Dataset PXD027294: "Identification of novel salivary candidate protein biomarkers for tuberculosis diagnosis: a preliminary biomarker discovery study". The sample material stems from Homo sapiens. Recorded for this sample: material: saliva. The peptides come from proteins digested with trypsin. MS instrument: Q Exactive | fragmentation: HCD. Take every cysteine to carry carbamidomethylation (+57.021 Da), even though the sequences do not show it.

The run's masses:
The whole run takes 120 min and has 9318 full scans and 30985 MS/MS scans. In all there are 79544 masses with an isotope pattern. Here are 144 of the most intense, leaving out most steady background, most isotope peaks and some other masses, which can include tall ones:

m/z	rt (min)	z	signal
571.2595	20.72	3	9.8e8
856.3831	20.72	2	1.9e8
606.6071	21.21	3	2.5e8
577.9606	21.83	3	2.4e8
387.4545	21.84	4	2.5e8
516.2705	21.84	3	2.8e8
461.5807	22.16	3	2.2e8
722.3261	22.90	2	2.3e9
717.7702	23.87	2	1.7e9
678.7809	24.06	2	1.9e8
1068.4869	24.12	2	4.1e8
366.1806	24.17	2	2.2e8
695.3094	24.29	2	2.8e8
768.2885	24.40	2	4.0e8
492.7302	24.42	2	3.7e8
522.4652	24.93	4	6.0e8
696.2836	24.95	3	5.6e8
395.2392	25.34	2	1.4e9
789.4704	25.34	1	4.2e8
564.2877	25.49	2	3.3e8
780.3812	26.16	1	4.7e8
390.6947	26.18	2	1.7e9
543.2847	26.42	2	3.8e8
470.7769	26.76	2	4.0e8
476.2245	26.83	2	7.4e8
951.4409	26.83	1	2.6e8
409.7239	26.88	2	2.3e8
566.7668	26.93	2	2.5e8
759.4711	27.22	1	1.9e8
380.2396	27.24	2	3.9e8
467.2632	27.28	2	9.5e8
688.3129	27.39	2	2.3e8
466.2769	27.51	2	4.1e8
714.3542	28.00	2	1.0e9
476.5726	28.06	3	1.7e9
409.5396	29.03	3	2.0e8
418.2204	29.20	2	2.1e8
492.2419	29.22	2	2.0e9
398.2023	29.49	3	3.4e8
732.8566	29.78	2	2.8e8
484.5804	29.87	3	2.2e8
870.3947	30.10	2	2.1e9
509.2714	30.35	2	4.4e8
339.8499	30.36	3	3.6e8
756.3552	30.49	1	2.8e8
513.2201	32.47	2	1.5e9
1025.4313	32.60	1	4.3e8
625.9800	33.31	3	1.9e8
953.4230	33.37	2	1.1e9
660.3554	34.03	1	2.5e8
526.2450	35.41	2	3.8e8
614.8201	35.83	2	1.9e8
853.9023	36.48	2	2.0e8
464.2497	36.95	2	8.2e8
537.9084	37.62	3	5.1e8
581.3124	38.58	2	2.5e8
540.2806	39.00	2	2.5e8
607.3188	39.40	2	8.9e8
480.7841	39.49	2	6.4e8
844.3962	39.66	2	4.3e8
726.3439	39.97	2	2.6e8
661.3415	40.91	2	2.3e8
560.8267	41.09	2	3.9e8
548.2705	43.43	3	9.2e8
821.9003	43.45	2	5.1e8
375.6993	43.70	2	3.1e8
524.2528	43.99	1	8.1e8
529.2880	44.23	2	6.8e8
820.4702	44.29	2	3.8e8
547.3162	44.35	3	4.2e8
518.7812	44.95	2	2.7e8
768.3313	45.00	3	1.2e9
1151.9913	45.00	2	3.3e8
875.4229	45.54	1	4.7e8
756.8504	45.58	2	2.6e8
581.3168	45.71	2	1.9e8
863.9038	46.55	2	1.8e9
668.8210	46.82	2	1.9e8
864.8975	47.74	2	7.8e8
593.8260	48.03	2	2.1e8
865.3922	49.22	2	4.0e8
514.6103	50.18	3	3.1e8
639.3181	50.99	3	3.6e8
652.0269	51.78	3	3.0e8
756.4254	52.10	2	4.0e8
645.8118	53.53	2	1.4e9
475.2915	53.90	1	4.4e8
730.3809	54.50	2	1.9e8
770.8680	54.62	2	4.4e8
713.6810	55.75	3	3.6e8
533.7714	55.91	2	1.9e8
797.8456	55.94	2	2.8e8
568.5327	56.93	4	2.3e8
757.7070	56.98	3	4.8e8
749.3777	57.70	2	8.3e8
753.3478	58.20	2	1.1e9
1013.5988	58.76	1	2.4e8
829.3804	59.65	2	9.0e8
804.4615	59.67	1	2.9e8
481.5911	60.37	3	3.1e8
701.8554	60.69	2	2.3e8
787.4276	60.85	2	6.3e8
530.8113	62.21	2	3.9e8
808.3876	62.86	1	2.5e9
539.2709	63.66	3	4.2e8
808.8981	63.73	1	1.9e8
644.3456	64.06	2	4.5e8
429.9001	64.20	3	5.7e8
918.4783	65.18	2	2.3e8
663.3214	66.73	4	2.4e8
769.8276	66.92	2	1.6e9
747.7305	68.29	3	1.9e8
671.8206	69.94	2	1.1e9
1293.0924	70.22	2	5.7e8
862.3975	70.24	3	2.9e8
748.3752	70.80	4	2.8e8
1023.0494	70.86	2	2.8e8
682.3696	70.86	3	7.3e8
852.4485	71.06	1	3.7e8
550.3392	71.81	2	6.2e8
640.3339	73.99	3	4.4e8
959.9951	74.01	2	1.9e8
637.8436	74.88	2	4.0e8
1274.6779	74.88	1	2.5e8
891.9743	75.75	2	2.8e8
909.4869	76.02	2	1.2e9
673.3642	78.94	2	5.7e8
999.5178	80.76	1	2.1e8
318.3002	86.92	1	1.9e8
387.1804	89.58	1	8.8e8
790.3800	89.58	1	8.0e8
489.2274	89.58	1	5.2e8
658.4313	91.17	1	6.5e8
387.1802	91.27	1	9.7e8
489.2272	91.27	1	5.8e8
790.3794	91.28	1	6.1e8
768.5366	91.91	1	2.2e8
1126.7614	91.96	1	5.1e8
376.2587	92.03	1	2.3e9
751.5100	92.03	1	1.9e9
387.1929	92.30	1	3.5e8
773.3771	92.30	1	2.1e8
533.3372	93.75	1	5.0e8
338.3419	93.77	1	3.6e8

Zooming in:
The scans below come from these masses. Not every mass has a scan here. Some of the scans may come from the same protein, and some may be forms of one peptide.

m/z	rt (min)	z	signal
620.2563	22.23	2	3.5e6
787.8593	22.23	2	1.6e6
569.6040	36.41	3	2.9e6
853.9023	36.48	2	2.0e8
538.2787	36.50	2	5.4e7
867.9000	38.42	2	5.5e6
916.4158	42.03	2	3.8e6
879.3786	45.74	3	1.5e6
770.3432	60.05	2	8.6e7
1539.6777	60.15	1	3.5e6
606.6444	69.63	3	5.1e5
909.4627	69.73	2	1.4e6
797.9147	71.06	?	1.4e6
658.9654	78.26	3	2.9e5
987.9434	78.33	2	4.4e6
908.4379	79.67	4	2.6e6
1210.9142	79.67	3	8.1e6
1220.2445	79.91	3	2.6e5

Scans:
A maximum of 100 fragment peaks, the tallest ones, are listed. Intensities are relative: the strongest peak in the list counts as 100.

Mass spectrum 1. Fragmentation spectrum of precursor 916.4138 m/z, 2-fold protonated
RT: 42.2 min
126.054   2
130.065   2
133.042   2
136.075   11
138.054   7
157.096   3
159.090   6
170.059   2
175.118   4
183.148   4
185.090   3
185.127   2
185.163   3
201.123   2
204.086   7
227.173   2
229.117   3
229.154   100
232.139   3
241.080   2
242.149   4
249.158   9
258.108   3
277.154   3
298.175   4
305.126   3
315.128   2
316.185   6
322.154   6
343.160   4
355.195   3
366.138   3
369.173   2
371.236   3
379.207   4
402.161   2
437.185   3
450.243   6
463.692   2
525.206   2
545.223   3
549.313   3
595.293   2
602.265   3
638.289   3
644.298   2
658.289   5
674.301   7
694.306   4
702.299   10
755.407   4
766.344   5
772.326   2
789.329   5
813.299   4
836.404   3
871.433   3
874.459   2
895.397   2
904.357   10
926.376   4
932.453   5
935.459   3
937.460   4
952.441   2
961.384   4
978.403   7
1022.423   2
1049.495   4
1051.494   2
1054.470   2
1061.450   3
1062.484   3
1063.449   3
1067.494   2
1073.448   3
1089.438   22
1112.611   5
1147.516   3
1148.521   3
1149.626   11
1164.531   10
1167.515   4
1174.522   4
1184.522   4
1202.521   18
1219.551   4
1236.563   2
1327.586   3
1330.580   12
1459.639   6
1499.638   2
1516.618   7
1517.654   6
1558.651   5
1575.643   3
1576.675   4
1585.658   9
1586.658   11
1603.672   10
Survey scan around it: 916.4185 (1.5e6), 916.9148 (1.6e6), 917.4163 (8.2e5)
Annotation:
  229.154 y(2)
  316.185 y(3)
  277.154 b(2)
  437.185 b(3)
  702.299 b(6)
  789.329 b(7)
  904.357 b(8)
  961.384 b(9)
  1089.438 b(10)
  545.223 b(10)(2+)
  1202.521 b(11)
  1330.580 b(12)
  1603.672 b(15)
  298.175 y(3)-H2O
  355.195 y(4)-H2O
  1184.522 b(11)-H2O
  1585.658 b(15)-H2O
  1586.658 b(15)-NH3
  249.158 a(2)
  674.301 a(6)
  1061.450 a(10)
  1174.522 a(11)
  157.096 int(SP-CO)
  185.090 int(SP)
  242.149 int(QL)
  258.108 int(QE)
  315.128 int(QEG)
  402.161 int(QEGS)
  133.042 immonium C(cam)
  136.075 immonium Y
Top hit: YLCGAHSDGQLQEGSPI (firm, 99%)
Source protein: Polymeric immunoglobulin receptor (PIGR, P01833)

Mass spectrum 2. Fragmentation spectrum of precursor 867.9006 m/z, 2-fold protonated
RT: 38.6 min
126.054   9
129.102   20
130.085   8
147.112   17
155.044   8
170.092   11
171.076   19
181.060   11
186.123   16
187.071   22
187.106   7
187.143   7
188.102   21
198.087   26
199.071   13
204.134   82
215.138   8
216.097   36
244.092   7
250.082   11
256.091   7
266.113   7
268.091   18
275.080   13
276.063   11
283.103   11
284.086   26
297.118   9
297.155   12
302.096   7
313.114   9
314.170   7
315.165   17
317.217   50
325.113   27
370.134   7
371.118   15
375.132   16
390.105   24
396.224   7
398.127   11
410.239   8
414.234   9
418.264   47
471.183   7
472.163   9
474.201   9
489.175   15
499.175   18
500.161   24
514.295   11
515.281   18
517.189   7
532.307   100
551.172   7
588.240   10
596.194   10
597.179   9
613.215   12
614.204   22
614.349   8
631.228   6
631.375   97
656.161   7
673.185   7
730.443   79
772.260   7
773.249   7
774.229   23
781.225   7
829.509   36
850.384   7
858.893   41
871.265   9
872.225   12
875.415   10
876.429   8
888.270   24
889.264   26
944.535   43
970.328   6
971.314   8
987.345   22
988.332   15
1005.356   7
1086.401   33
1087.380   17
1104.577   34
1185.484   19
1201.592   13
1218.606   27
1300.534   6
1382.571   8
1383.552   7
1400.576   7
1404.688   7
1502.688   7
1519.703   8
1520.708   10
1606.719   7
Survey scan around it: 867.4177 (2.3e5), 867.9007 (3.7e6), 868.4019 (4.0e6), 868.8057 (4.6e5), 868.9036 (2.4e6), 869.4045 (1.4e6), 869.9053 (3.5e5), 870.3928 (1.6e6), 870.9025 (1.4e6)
Annotation:
  147.112 y(1)
  204.134 y(2)
  317.217 y(3)
  418.264 y(4)
  532.307 y(5)
  631.375 y(6)
  730.443 y(7)
  829.509 y(8)
  944.535 y(9)
  1104.577 y(10)
  1218.606 y(11)
  1404.688 y(13)
  1519.703 y(14)
  1606.719 y(15)
  216.097 b(2)
  517.189 b(5)
  631.228 b(6)
  1005.356 b(9)
  129.102 y(1)-H2O
  130.085 y(1)-NH3
  186.123 y(2)-H2O
  187.106 y(2)-NH3
  514.295 y(5)-H2O
  515.281 y(5)-NH3
  614.349 y(6)-NH3
  1201.592 y(11)-NH3
  1502.688 y(14)-NH3
  198.087 b(2)-H2O
  199.071 b(2)-NH3
  313.114 b(3)-H2O
  370.134 b(4)-H2O
  371.118 b(4)-NH3
  499.175 b(5)-H2O
  500.161 b(5)-NH3
  613.215 b(6)-H2O
  614.204 b(6)-NH3
  773.249 b(7)-H2O
  774.229 b(7)-NH3
  888.270 b(8)-H2O
  889.264 b(8)-NH3
  987.345 b(9)-H2O
  988.332 b(9)-NH3
  1086.401 b(10)-H2O
  1185.484 b(11)-H2O
  1400.576 b(13)-H2O
  188.102 a(2)
  858.893 precursor-H2O(2+)
  187.071 int(GE)
  187.143 int(TL-CO)
  215.138 int(TL)
  244.092 int(EN)
  275.080 int(NC)
  276.063 int(CD)
  284.086 int(S[Formyl]GE-H2O)
  297.155 int(VNT-H2O)
  302.096 int(S[Formyl]GE)
  314.170 int(DVV)
  315.165 int(VNT)
  375.132 int(CDV)
  390.105 int(NCD)
  414.234 int(VVNT)
  474.201 int(CDVV)
  489.175 int(NCDV)
  1520.708 y(14) isotope
Top hit: QSS[Formyl]GENCDVVVNTLGK (good, 90%)
Source protein: Polymeric immunoglobulin receptor (PIGR, P01833)

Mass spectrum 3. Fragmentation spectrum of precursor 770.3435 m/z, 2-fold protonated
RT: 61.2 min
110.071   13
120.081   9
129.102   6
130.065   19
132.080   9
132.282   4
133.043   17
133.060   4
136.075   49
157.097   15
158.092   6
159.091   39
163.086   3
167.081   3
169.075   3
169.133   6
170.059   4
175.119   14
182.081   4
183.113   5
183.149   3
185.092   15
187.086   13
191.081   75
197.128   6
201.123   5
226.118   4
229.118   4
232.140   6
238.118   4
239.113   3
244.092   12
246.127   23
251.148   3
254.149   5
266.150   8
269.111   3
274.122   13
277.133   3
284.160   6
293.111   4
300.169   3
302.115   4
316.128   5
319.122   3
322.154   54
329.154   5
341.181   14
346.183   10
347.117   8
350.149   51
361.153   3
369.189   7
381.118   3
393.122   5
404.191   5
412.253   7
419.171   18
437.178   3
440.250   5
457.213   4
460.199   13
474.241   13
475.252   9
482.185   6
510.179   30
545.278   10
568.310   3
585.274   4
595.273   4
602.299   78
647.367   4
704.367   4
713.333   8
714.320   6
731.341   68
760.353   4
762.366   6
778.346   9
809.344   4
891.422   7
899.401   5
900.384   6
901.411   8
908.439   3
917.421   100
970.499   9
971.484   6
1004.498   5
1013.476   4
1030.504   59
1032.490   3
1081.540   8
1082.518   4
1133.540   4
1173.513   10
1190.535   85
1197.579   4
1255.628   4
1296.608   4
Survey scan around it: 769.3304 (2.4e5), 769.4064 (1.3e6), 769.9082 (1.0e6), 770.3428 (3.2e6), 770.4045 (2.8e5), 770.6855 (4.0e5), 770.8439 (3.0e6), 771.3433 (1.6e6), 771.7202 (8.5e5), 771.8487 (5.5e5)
Annotation:
  175.119 y(1)
  232.140 y(2)
  346.183 y(3)
  474.241 y(4)
  545.278 y(5)
  602.299 y(6)
  731.341 y(7)
  917.421 y(8)
  1030.504 y(9)
  1190.535 y(10)
  350.149 b(2)
  510.179 b(3)
  809.344 b(5)
  158.092 y(1)-NH3
  329.154 y(3)-NH3
  457.213 y(4)-NH3
  585.274 y(6)-NH3
  713.333 y(7)-H2O
  714.320 y(7)-NH3
  1013.476 y(9)-NH3
  1173.513 y(10)-NH3
  322.154 a(2)
  482.185 a(3)
  246.127 int(CL-CO)
  274.122 int(CL)
  300.169 int(LW)
  316.128 int(WE)
  319.122 int(WC-CO)
  347.117 int(WC)
  460.199 int(WCL)
  133.043 immonium C(cam)
  136.075 immonium Y
  159.091 immonium W
Top hit: YWCLWEGAQNGR (firm, 99%)
Source protein: Polymeric immunoglobulin receptor (PIGR, P01833)

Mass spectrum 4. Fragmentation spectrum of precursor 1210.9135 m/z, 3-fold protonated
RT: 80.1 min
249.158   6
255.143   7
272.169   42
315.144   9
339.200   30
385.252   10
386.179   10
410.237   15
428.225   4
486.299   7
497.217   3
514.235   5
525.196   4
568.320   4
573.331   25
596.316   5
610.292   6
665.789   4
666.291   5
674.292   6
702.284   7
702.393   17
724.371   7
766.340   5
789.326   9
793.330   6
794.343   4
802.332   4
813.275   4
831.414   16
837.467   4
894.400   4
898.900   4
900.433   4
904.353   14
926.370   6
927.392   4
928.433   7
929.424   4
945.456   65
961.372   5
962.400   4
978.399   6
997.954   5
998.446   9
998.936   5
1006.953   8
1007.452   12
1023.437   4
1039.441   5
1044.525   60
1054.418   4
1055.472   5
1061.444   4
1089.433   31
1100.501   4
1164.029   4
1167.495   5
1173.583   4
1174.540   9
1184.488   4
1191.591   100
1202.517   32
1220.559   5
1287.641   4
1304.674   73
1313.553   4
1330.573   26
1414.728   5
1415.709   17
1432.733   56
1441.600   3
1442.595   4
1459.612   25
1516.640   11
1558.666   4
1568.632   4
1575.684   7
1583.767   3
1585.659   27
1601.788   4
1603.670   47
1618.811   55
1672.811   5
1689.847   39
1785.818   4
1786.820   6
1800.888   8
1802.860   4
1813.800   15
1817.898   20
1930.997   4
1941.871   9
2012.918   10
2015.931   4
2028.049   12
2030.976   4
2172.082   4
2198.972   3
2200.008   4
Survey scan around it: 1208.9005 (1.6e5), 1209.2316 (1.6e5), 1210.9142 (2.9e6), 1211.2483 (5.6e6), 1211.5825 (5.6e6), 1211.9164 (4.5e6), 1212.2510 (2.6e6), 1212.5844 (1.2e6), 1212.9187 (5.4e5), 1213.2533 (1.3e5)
Relative to scan 1, the neutral mass is about 1798.91 Da heavier. Recurring here: scan 1's b(7), b(8), b(9), b(10), b(11), b(12) and b(15). Shifted by that mass: scan 1's y(2) to 2028.049 (y(17) here).
Annotation:
  272.169 y(2)
  385.252 y(3)
  486.299 y(4)
  573.331 y(5)
  831.414 y(7)
  945.456 y(8)
  1044.525 y(9)
  1191.591 y(10)
  1304.674 y(11)
  1432.733 y(12)
  1618.811 y(13)
  1689.847 y(14)
  1817.898 y(15)
  1930.997 y(16)
  2028.049 y(17)
  2172.082 y(19)
  789.326 b(7)
  904.353 b(8)
  961.372 b(9)
  1089.433 b(10)
  1202.517 b(11)
  1330.573 b(12)
  665.789 b(12)(2+)
  1459.612 b(13)
  1516.640 b(14)
  1603.670 b(15)
  802.332 b(15)(2+)
  1813.800 b(17)
  1941.871 b(18)
  1006.953 b(19)(2+)
  2198.972 b(20)
  1164.029 b(21)(2+)
  1220.559 b(22)(2+)
  255.143 y(2)-NH3
  928.433 y(8)-NH3
  1173.583 y(10)-H2O
  1287.641 y(11)-NH3
  1414.728 y(12)-H2O
  1415.709 y(12)-NH3
  1601.788 y(13)-NH3
  1672.811 y(14)-NH3
  1800.888 y(15)-NH3
  1313.553 b(12)-NH3
  1441.600 b(13)-H2O
  1442.595 b(13)-NH3
  1585.659 b(15)-H2O
  793.330 b(15)-H2O(2+)
  898.900 b(17)-NH3(2+)
  997.954 b(19)-H2O(2+)
  998.446 b(19)-NH3(2+)
  249.158 a(2)
  1061.444 a(10)
  1785.818 a(17)
  315.144 int(WQ)
  339.200 int(PIQ)
  386.179 int(QAW)
  410.237 int(PIQA)
  428.225 int(WQL)
  514.235 int(QAWQ)
  596.316 int(PIQAW)
  724.371 int(PIQAWQ)
  666.291 b(12)(2+) isotope
  1007.452 b(19)(2+) isotope
  1786.820 a(17) isotope
Top hit: YLCGAHSDGQLQEGSPIQAWQLFVNEESTIPR (firm, 99%)
Source protein: Polymeric immunoglobulin receptor (PIGR, P01833)

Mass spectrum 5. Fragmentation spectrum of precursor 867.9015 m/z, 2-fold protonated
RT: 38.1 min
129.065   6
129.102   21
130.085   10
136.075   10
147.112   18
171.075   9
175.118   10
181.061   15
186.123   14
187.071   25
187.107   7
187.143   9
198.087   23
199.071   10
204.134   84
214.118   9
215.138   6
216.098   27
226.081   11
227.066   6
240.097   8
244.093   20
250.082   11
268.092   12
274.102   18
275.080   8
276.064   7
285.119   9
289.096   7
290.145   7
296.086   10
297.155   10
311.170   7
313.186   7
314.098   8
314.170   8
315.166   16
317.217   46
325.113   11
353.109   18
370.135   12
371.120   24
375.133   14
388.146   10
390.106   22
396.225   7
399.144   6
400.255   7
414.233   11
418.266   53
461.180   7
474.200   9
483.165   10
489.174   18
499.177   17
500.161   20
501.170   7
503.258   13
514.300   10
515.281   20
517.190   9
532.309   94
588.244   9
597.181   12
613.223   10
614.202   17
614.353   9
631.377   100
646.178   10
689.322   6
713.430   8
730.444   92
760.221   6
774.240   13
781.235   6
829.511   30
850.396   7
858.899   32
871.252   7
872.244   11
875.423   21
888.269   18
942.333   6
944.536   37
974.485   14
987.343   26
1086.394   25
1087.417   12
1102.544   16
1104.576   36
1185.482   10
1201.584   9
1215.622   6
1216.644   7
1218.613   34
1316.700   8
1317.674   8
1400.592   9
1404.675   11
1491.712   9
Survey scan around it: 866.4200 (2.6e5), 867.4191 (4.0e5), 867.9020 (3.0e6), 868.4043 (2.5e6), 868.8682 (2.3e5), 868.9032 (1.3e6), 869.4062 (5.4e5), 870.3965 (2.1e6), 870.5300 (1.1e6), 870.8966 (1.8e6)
The same precursor as scan 2. A modification may sit on another residue here, which would move the fragments between the two sites. The peaks in common include scan 2's y(5), y(6), y(7), y(8), y(9), y(10), y(11) and y(13).
Annotation:
  147.112 y(1)
  204.134 y(2)
  317.217 y(3)
  418.266 y(4)
  532.309 y(5)
  631.377 y(6)
  730.444 y(7)
  829.511 y(8)
  944.536 y(9)
  1104.576 y(10)
  1218.613 y(11)
  1404.675 y(13)
  1491.712 y(14)
  244.093 b(2)
  388.146 b(4)
  517.190 b(5)
  129.102 y(1)-H2O
  130.085 y(1)-NH3
  186.123 y(2)-H2O
  187.107 y(2)-NH3
  400.255 y(4)-H2O
  514.300 y(5)-H2O
  515.281 y(5)-NH3
  614.353 y(6)-NH3
  1201.584 y(11)-NH3
  226.081 b(2)-H2O
  227.066 b(2)-NH3
  314.098 b(3)-NH3
  370.135 b(4)-H2O
  371.120 b(4)-NH3
  499.177 b(5)-H2O
  500.161 b(5)-NH3
  613.223 b(6)-H2O
  614.202 b(6)-NH3
  774.240 b(7)-NH3
  888.269 b(8)-H2O
  987.343 b(9)-H2O
  1185.482 b(11)-H2O
  216.098 a(2)
  858.899 precursor-H2O(2+)
  187.071 int(GE)
  187.143 int(TL-CO)
  214.118 int(VN)
  215.138 int(TL)
  274.102 int(SGE)
  275.080 int(NC)
  276.064 int(CD)
  297.155 int(VNT-H2O)
  313.186 int(VVN)
  314.170 int(DVV)
  315.166 int(VNT)
  375.133 int(CDV)
  390.106 int(NCD)
  414.233 int(VVNT)
  474.200 int(CDVV)
  489.174 int(NCDV)
Top hit: QS[Formyl]SGENCDVVVNTLGK (fair, 70%); or QSS[Formyl]GENCDVVVNTLGK (speculative, 20%)
These differ only in where the modification sits.
Source protein: Polymeric immunoglobulin receptor (PIGR, P01833)

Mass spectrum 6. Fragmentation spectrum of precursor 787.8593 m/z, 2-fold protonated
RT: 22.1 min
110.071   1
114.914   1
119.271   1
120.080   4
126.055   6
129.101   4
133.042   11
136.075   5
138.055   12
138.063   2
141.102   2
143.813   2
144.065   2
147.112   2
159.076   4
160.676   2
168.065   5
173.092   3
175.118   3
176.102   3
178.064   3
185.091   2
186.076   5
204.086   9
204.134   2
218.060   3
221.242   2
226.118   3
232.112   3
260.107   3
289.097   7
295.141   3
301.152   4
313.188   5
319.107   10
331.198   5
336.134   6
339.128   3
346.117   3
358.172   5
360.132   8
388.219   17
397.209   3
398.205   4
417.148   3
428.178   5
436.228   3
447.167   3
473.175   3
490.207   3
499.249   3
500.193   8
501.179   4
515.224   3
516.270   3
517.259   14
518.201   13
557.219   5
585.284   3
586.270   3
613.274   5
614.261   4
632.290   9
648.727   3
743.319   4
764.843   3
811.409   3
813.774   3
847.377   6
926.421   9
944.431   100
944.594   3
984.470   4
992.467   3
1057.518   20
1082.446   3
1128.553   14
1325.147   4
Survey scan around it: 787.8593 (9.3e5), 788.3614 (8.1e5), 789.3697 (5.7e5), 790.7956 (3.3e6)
Annotation:
  147.112 y(1)
  331.198 y(3)
  388.219 y(4)
  517.259 y(5)
  632.290 y(6)
  847.377 y(8)
  944.431 y(9)
  1057.518 y(10)
  1128.553 y(11)
  159.076 b(2)
  319.107 b(3)
  447.167 b(4)
  518.201 b(5)
  129.101 y(1)-H2O
  313.188 y(3)-H2O
  499.249 y(5)-H2O
  743.319 y(7)-NH3
  500.193 b(5)-H2O
  501.179 b(5)-NH3
  613.274 b(6)-H2O
  614.261 b(6)-NH3
  490.207 a(5)
  185.091 int(PS)
  218.060 int(GC)
  289.097 int(CQ)
  346.117 int(GCQ)
  360.132 int(CQA)
  428.178 int(PSQD)
  557.219 int(PSQDE)
  133.042 immonium C(cam)
Top hit: TGCQALPSQDEGPSK (firm, 99%)
Source protein: Polymeric immunoglobulin receptor (PIGR, P01833)

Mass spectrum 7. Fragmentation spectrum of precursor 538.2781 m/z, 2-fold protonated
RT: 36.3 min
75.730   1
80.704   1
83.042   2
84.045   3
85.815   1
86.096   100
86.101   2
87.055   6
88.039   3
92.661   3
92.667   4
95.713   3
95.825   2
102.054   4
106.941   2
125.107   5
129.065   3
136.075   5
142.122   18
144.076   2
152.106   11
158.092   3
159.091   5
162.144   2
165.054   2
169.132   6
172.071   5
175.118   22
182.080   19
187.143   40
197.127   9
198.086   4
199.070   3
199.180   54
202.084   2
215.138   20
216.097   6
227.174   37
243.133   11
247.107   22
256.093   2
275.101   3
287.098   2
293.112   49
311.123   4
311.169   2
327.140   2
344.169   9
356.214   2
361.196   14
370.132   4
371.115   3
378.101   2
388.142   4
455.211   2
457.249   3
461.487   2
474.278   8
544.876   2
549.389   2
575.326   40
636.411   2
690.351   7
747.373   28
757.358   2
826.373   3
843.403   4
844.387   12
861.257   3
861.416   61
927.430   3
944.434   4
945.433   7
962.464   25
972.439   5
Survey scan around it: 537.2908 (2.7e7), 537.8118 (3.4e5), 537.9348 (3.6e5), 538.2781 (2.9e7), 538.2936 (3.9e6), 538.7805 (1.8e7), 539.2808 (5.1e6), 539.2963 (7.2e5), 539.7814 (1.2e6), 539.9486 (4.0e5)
Annotation:
  175.118 y(1)
  361.196 y(2)
  474.278 y(3)
  575.326 y(4)
  690.351 y(5)
  747.373 y(6)
  861.416 y(7)
  962.464 y(8)
  215.138 b(2)
  158.092 y(1)-NH3
  344.169 y(2)-NH3
  457.249 y(3)-NH3
  843.403 y(7)-H2O
  844.387 y(7)-NH3
  945.433 y(8)-NH3
  197.127 b(2)-H2O
  311.169 b(3)-H2O
  187.143 a(2)
  144.076 int(NG-CO)
  172.071 int(NG)
  198.086 int(TN-H2O)
  216.097 int(TN)
  287.098 int(NGD)
  388.142 int(TNGD)
  86.096 immonium L/I
  87.055 immonium N
  88.039 immonium D
  159.091 immonium W
Top hit: LTNGDTLWR (firm, 99%)
Source protein: Polymeric immunoglobulin receptor (PIGR, P01833)

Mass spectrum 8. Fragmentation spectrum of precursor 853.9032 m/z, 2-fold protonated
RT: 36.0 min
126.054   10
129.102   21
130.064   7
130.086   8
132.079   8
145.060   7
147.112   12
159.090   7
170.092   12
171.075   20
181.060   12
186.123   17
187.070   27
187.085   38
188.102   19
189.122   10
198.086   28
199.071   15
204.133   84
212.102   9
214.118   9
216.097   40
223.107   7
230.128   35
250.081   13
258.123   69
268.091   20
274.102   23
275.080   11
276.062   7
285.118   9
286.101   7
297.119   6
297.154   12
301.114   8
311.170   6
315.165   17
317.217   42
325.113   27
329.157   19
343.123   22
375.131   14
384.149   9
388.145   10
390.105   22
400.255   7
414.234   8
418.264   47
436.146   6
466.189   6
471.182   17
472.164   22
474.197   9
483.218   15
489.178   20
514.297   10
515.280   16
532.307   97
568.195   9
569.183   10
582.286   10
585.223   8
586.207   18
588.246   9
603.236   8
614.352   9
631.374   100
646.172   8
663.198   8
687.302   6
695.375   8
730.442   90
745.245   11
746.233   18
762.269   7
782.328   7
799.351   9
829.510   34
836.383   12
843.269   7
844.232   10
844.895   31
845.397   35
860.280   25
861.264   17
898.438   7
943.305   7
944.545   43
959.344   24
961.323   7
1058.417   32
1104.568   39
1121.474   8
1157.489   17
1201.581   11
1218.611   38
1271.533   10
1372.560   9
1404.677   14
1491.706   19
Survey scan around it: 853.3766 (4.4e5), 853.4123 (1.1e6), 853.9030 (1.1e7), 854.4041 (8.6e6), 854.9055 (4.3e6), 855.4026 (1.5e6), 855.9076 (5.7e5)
Against scan 2, the neutral mass is about 27.99 Da lighter. The peaks in common include that scan's y(5), y(6), y(7), y(8), y(9), y(10), y(11) and y(13). Shifted by that mass: scan 2's b(6) to 603.236, y(14) to 1491.706.
Annotation:
  147.112 y(1)
  204.133 y(2)
  317.217 y(3)
  418.264 y(4)
  532.307 y(5)
  631.374 y(6)
  730.442 y(7)
  829.510 y(8)
  944.545 y(9)
  1104.568 y(10)
  1218.611 y(11)
  1404.677 y(13)
  1491.706 y(14)
  216.097 b(2)
  603.236 b(6)
  129.102 y(1)-H2O
  130.086 y(1)-NH3
  186.123 y(2)-H2O
  400.255 y(4)-H2O
  514.297 y(5)-H2O
  515.280 y(5)-NH3
  614.352 y(6)-NH3
  1201.581 y(11)-NH3
  198.086 b(2)-H2O
  199.071 b(2)-NH3
  285.118 b(3)-H2O
  286.101 b(3)-NH3
  343.123 b(4)-NH3
  471.182 b(5)-H2O
  472.164 b(5)-NH3
  585.223 b(6)-H2O
  586.207 b(6)-NH3
  746.233 b(7)-NH3
  860.280 b(8)-H2O
  861.264 b(8)-NH3
  959.344 b(9)-H2O
  1058.417 b(10)-H2O
  1157.489 b(11)-H2O
  1271.533 b(12)-H2O
  188.102 a(2)
  844.895 precursor-H2O(2+)
  145.060 int(SG)
  187.070 int(GE)
  214.118 int(VN)
  274.102 int(SGE)
  275.080 int(NC)
  276.062 int(CD)
  297.154 int(VNT-H2O)
  301.114 int(GEN)
  315.165 int(VNT)
  375.131 int(CDV)
  388.145 int(SGEN)
  390.105 int(NCD)
  414.234 int(VVNT)
  474.197 int(CDVV)
  845.397 precursor-H2O(2+) isotope
Top hit: QSSGENCDVVVNTLGK (firm, 99%)
Source protein: Polymeric immunoglobulin receptor (PIGR, P01833)

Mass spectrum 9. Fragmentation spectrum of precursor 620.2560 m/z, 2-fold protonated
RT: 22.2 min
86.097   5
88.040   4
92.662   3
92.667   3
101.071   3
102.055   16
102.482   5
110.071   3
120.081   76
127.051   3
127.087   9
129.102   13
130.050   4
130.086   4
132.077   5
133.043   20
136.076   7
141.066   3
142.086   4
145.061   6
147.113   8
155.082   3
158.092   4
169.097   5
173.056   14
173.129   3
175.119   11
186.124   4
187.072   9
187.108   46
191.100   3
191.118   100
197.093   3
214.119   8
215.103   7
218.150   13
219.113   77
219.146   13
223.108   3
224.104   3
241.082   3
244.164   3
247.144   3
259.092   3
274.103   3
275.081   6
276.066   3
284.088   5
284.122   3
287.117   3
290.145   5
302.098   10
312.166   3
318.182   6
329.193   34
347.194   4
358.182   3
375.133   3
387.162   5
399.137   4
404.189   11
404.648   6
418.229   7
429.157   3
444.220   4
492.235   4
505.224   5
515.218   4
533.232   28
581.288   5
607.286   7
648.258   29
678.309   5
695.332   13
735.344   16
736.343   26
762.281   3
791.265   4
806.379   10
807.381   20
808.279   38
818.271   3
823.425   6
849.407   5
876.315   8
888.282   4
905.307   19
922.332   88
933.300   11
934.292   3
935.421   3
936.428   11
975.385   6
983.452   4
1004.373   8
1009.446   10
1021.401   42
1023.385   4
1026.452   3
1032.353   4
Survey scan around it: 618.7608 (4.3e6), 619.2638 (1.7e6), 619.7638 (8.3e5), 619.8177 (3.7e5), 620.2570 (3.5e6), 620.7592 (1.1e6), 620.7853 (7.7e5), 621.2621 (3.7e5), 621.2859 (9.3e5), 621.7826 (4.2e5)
Annotation:
  175.119 y(1)
  290.145 y(2)
  404.189 y(3)
  533.232 y(4)
  648.258 y(5)
  404.648 y(6)(2+)
  922.332 y(7)
  1021.401 y(8)
  219.113 b(2)
  318.182 b(3)
  158.092 y(1)-NH3
  387.162 y(3)-NH3
  515.218 y(4)-H2O
  791.265 y(6)-NH3
  905.307 y(7)-NH3
  1004.373 y(8)-NH3
  191.118 a(2)
  186.124 int(VN-CO)
  214.119 int(VN)
  247.144 int(FV)
  275.081 int(NC)
  276.066 int(CD)
  88.040 immonium D
  102.055 immonium E
  120.081 immonium F
  133.043 immonium C(cam)
Top hit: AFVNCDENS[Formyl]R (good, 90%)
Source protein: Polymeric immunoglobulin receptor (PIGR, P01833)

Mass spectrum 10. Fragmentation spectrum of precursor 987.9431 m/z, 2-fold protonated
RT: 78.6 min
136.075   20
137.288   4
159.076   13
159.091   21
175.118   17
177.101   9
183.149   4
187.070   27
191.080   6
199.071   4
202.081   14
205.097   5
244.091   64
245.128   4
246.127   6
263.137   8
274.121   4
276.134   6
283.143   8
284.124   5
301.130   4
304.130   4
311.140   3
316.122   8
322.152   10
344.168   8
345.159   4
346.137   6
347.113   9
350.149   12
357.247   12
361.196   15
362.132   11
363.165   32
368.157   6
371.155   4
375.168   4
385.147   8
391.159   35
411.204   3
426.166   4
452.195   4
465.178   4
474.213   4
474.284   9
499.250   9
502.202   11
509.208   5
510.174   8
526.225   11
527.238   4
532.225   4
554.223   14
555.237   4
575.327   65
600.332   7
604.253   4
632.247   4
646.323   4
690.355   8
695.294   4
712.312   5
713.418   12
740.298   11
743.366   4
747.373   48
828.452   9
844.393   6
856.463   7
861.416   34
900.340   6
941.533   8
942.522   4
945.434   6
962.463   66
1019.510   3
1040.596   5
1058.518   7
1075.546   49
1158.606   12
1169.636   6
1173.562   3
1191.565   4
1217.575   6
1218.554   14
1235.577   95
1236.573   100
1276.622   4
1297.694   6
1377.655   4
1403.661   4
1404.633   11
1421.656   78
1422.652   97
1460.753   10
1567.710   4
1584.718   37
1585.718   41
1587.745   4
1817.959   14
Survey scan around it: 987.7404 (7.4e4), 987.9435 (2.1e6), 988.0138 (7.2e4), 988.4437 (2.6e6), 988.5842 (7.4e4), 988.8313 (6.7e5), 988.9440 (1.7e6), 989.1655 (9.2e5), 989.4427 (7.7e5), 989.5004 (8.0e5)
Compared with scan 7, this peptide measures about 899.33 Da heavier. Recurring here: that scan's y(1), y(2), y(3), y(4), y(5), y(6), y(7) and y(8).
Annotation:
  175.118 y(1)
  361.196 y(2)
  474.284 y(3)
  575.327 y(4)
  690.355 y(5)
  747.373 y(6)
  861.416 y(7)
  962.463 y(8)
  1075.546 y(9)
  1235.577 y(10)
  1421.656 y(11)
  1584.718 y(12)
  187.070 b(2)
  244.091 b(3)
  391.159 b(4)
  554.223 b(5)
  740.298 b(6)
  344.168 y(2)-NH3
  844.393 y(7)-NH3
  945.434 y(8)-NH3
  1058.518 y(9)-NH3
  1217.575 y(10)-H2O
  1218.554 y(10)-NH3
  1404.633 y(11)-NH3
  159.076 a(2)
  363.165 a(4)
  526.225 a(5)
  177.101 int(GF-CO)
  205.097 int(GF)
  246.127 int(CL-CO)
  274.121 int(CL)
  276.134 int(AGF)
  283.143 int(FY-CO)
  311.140 int(FY)
  322.152 int(YW-CO)
  347.113 int(WC)
  350.149 int(YW)
  368.157 int(GFY)
  375.168 int(CLT)
  510.174 int(YWC)
  136.075 immonium Y
  159.091 immonium W
  1236.573 y(10) isotope
  1422.652 y(11) isotope
  1585.718 y(12) isotope
Top hit: DAGFYWCLTNGDTLWR (firm, 99%)
Source protein: Polymeric immunoglobulin receptor (PIGR, P01833)

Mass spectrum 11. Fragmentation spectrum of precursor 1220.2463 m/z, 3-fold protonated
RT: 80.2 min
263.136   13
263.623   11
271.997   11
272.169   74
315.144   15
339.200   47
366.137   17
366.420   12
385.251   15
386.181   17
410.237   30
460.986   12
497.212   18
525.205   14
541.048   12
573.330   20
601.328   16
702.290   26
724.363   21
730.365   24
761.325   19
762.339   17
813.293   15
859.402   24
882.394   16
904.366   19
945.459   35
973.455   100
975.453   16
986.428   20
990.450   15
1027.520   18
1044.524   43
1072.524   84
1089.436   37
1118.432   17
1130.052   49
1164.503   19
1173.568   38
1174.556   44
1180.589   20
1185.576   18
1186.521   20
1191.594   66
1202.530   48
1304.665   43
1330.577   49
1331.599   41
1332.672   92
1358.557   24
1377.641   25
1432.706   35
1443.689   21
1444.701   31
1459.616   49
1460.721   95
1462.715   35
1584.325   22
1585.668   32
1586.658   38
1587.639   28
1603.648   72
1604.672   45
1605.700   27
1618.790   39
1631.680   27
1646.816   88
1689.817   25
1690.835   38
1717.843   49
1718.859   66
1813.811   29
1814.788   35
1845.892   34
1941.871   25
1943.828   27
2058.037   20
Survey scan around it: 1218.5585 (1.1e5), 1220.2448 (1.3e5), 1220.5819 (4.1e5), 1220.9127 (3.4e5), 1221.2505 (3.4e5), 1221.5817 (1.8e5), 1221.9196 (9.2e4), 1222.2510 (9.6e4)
Compared with scan 4, the neutral mass is about 28.00 Da heavier. Shared peaks include scan 4's b(11), b(12), b(13), b(15), b(17), b(18), y(2) and y(3). Shifted by that mass: scan 4's y(5) to 601.328, y(7) to 859.402, y(8) to 973.455, y(9) to 1072.524, y(11) to 1332.672.
Annotation:
  272.169 y(2)
  385.251 y(3)
  601.328 y(5)
  730.365 y(6)
  859.402 y(7)
  973.455 y(8)
  1072.524 y(9)
  1332.672 y(11)
  1460.721 y(12)
  1646.816 y(13)
  1717.843 y(14)
  1845.892 y(15)
  702.290 b(6)
  904.366 b(8)
  1089.436 b(10)
  1202.530 b(11)
  1330.577 b(12)
  1459.616 b(13)
  1603.648 b(15)
  1813.811 b(17)
  1941.871 b(18)
  1443.689 y(12)-NH3
  1585.668 b(15)-H2O
  1586.658 b(15)-NH3
  315.144 int(WQ)
  339.200 int(PIQ)
  386.181 int(QAW)
  410.237 int(PIQA)
  1444.701 y(12)-NH3 isotope
  1718.859 y(14) isotope
Top hit: YLCGAHSDGQLQEGSPIQAWQLFVNEES[Formyl]TIPR (tentative, 55%); or YLCGAHSDGQLQEGSPIQAWQLFVNEEST[Formyl]IPR (speculative, 35%)
These differ only in where the modification sits.
Source protein: Polymeric immunoglobulin receptor (PIGR, P01833)

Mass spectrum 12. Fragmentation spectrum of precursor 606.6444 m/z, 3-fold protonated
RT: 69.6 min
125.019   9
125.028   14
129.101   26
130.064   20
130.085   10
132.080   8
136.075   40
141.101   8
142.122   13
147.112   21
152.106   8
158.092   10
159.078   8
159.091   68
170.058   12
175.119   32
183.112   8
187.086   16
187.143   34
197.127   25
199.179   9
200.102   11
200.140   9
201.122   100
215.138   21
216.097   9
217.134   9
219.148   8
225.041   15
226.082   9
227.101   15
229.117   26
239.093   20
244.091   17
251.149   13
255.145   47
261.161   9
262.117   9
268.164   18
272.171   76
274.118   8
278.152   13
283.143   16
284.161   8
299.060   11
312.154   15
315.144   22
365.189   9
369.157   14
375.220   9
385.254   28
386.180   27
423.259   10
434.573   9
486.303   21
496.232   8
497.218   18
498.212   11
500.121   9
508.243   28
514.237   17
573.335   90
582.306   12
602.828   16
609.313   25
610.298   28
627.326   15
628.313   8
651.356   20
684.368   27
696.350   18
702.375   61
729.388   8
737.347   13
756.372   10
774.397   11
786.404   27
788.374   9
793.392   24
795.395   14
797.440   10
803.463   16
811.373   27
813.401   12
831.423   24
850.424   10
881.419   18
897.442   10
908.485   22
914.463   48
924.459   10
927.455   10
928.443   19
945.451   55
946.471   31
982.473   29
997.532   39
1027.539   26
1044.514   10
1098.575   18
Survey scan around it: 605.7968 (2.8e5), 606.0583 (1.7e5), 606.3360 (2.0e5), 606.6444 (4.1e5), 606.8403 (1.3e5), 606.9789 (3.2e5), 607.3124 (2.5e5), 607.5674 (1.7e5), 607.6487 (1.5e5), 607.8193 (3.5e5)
Relative to scan 4, the neutral mass is about 1812.81 Da lighter. Recurring here: scan 4's y(2), y(3), y(4), y(5), y(7), y(8) and y(9).
Annotation:
  175.119 y(1)
  272.171 y(2)
  385.254 y(3)
  486.303 y(4)
  573.335 y(5)
  702.375 y(6)
  831.423 y(7)
  945.451 y(8)
  1044.514 y(9)
  200.102 b(2)
  386.180 b(3)
  514.237 b(4)
  627.326 b(5)
  774.397 b(6)
  158.092 y(1)-NH3
  255.145 y(2)-NH3
  684.368 y(6)-H2O
  813.401 y(7)-H2O
  927.455 y(8)-H2O
  928.443 y(8)-NH3
  369.157 b(3)-NH3
  496.232 b(4)-H2O
  497.218 b(4)-NH3
  609.313 b(5)-H2O
  610.298 b(5)-NH3
  756.372 b(6)-H2O
  159.091 immonium W
Top hit: QAWQLFVNEESTIPR (firm, 99%)
Source protein: Polymeric immunoglobulin receptor (PIGR, P01833)

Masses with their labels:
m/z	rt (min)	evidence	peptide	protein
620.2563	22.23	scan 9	AFVNCDENS[Formyl]R	PIGR
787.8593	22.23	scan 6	TGCQALPSQDEGPSK	PIGR
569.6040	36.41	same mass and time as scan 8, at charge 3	QSSGENCDVVVNTLGK	PIGR
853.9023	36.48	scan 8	QSSGENCDVVVNTLGK	PIGR
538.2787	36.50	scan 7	LTNGDTLWR	PIGR
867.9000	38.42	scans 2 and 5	QSS[Formyl]GENCDVVVNTLGK	PIGR
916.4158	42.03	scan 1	YLCGAHSDGQLQEGSPI	PIGR
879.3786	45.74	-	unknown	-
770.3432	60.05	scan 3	YWCLWEGAQNGR	PIGR
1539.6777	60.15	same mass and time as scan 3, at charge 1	YWCLWEGAQNGR	PIGR
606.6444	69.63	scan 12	QAWQLFVNEESTIPR	PIGR
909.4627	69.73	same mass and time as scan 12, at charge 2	QAWQLFVNEESTIPR	PIGR
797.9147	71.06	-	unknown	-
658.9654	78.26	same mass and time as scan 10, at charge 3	DAGFYWCLTNGDTLWR	PIGR
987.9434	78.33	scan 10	DAGFYWCLTNGDTLWR	PIGR
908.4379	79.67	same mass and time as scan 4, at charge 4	YLCGAHSDGQLQEGSPIQAWQLFVNEESTIPR	PIGR
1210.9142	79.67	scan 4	YLCGAHSDGQLQEGSPIQAWQLFVNEESTIPR	PIGR
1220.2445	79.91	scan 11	YLCGAHSDGQLQEGSPIQAWQLFVNEES[Formyl]TIPR (site uncertain)	PIGR

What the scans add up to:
- Scans 1, 2, 3, 4, 5, 6, 7, 8, 9, 10, 11 and 12: 9 peptides of Polymeric immunoglobulin receptor (PIGR, P01833). These scans cover residues 273-288, 323-354, 383-394, 435-450 and 501-525 of its 764 residues.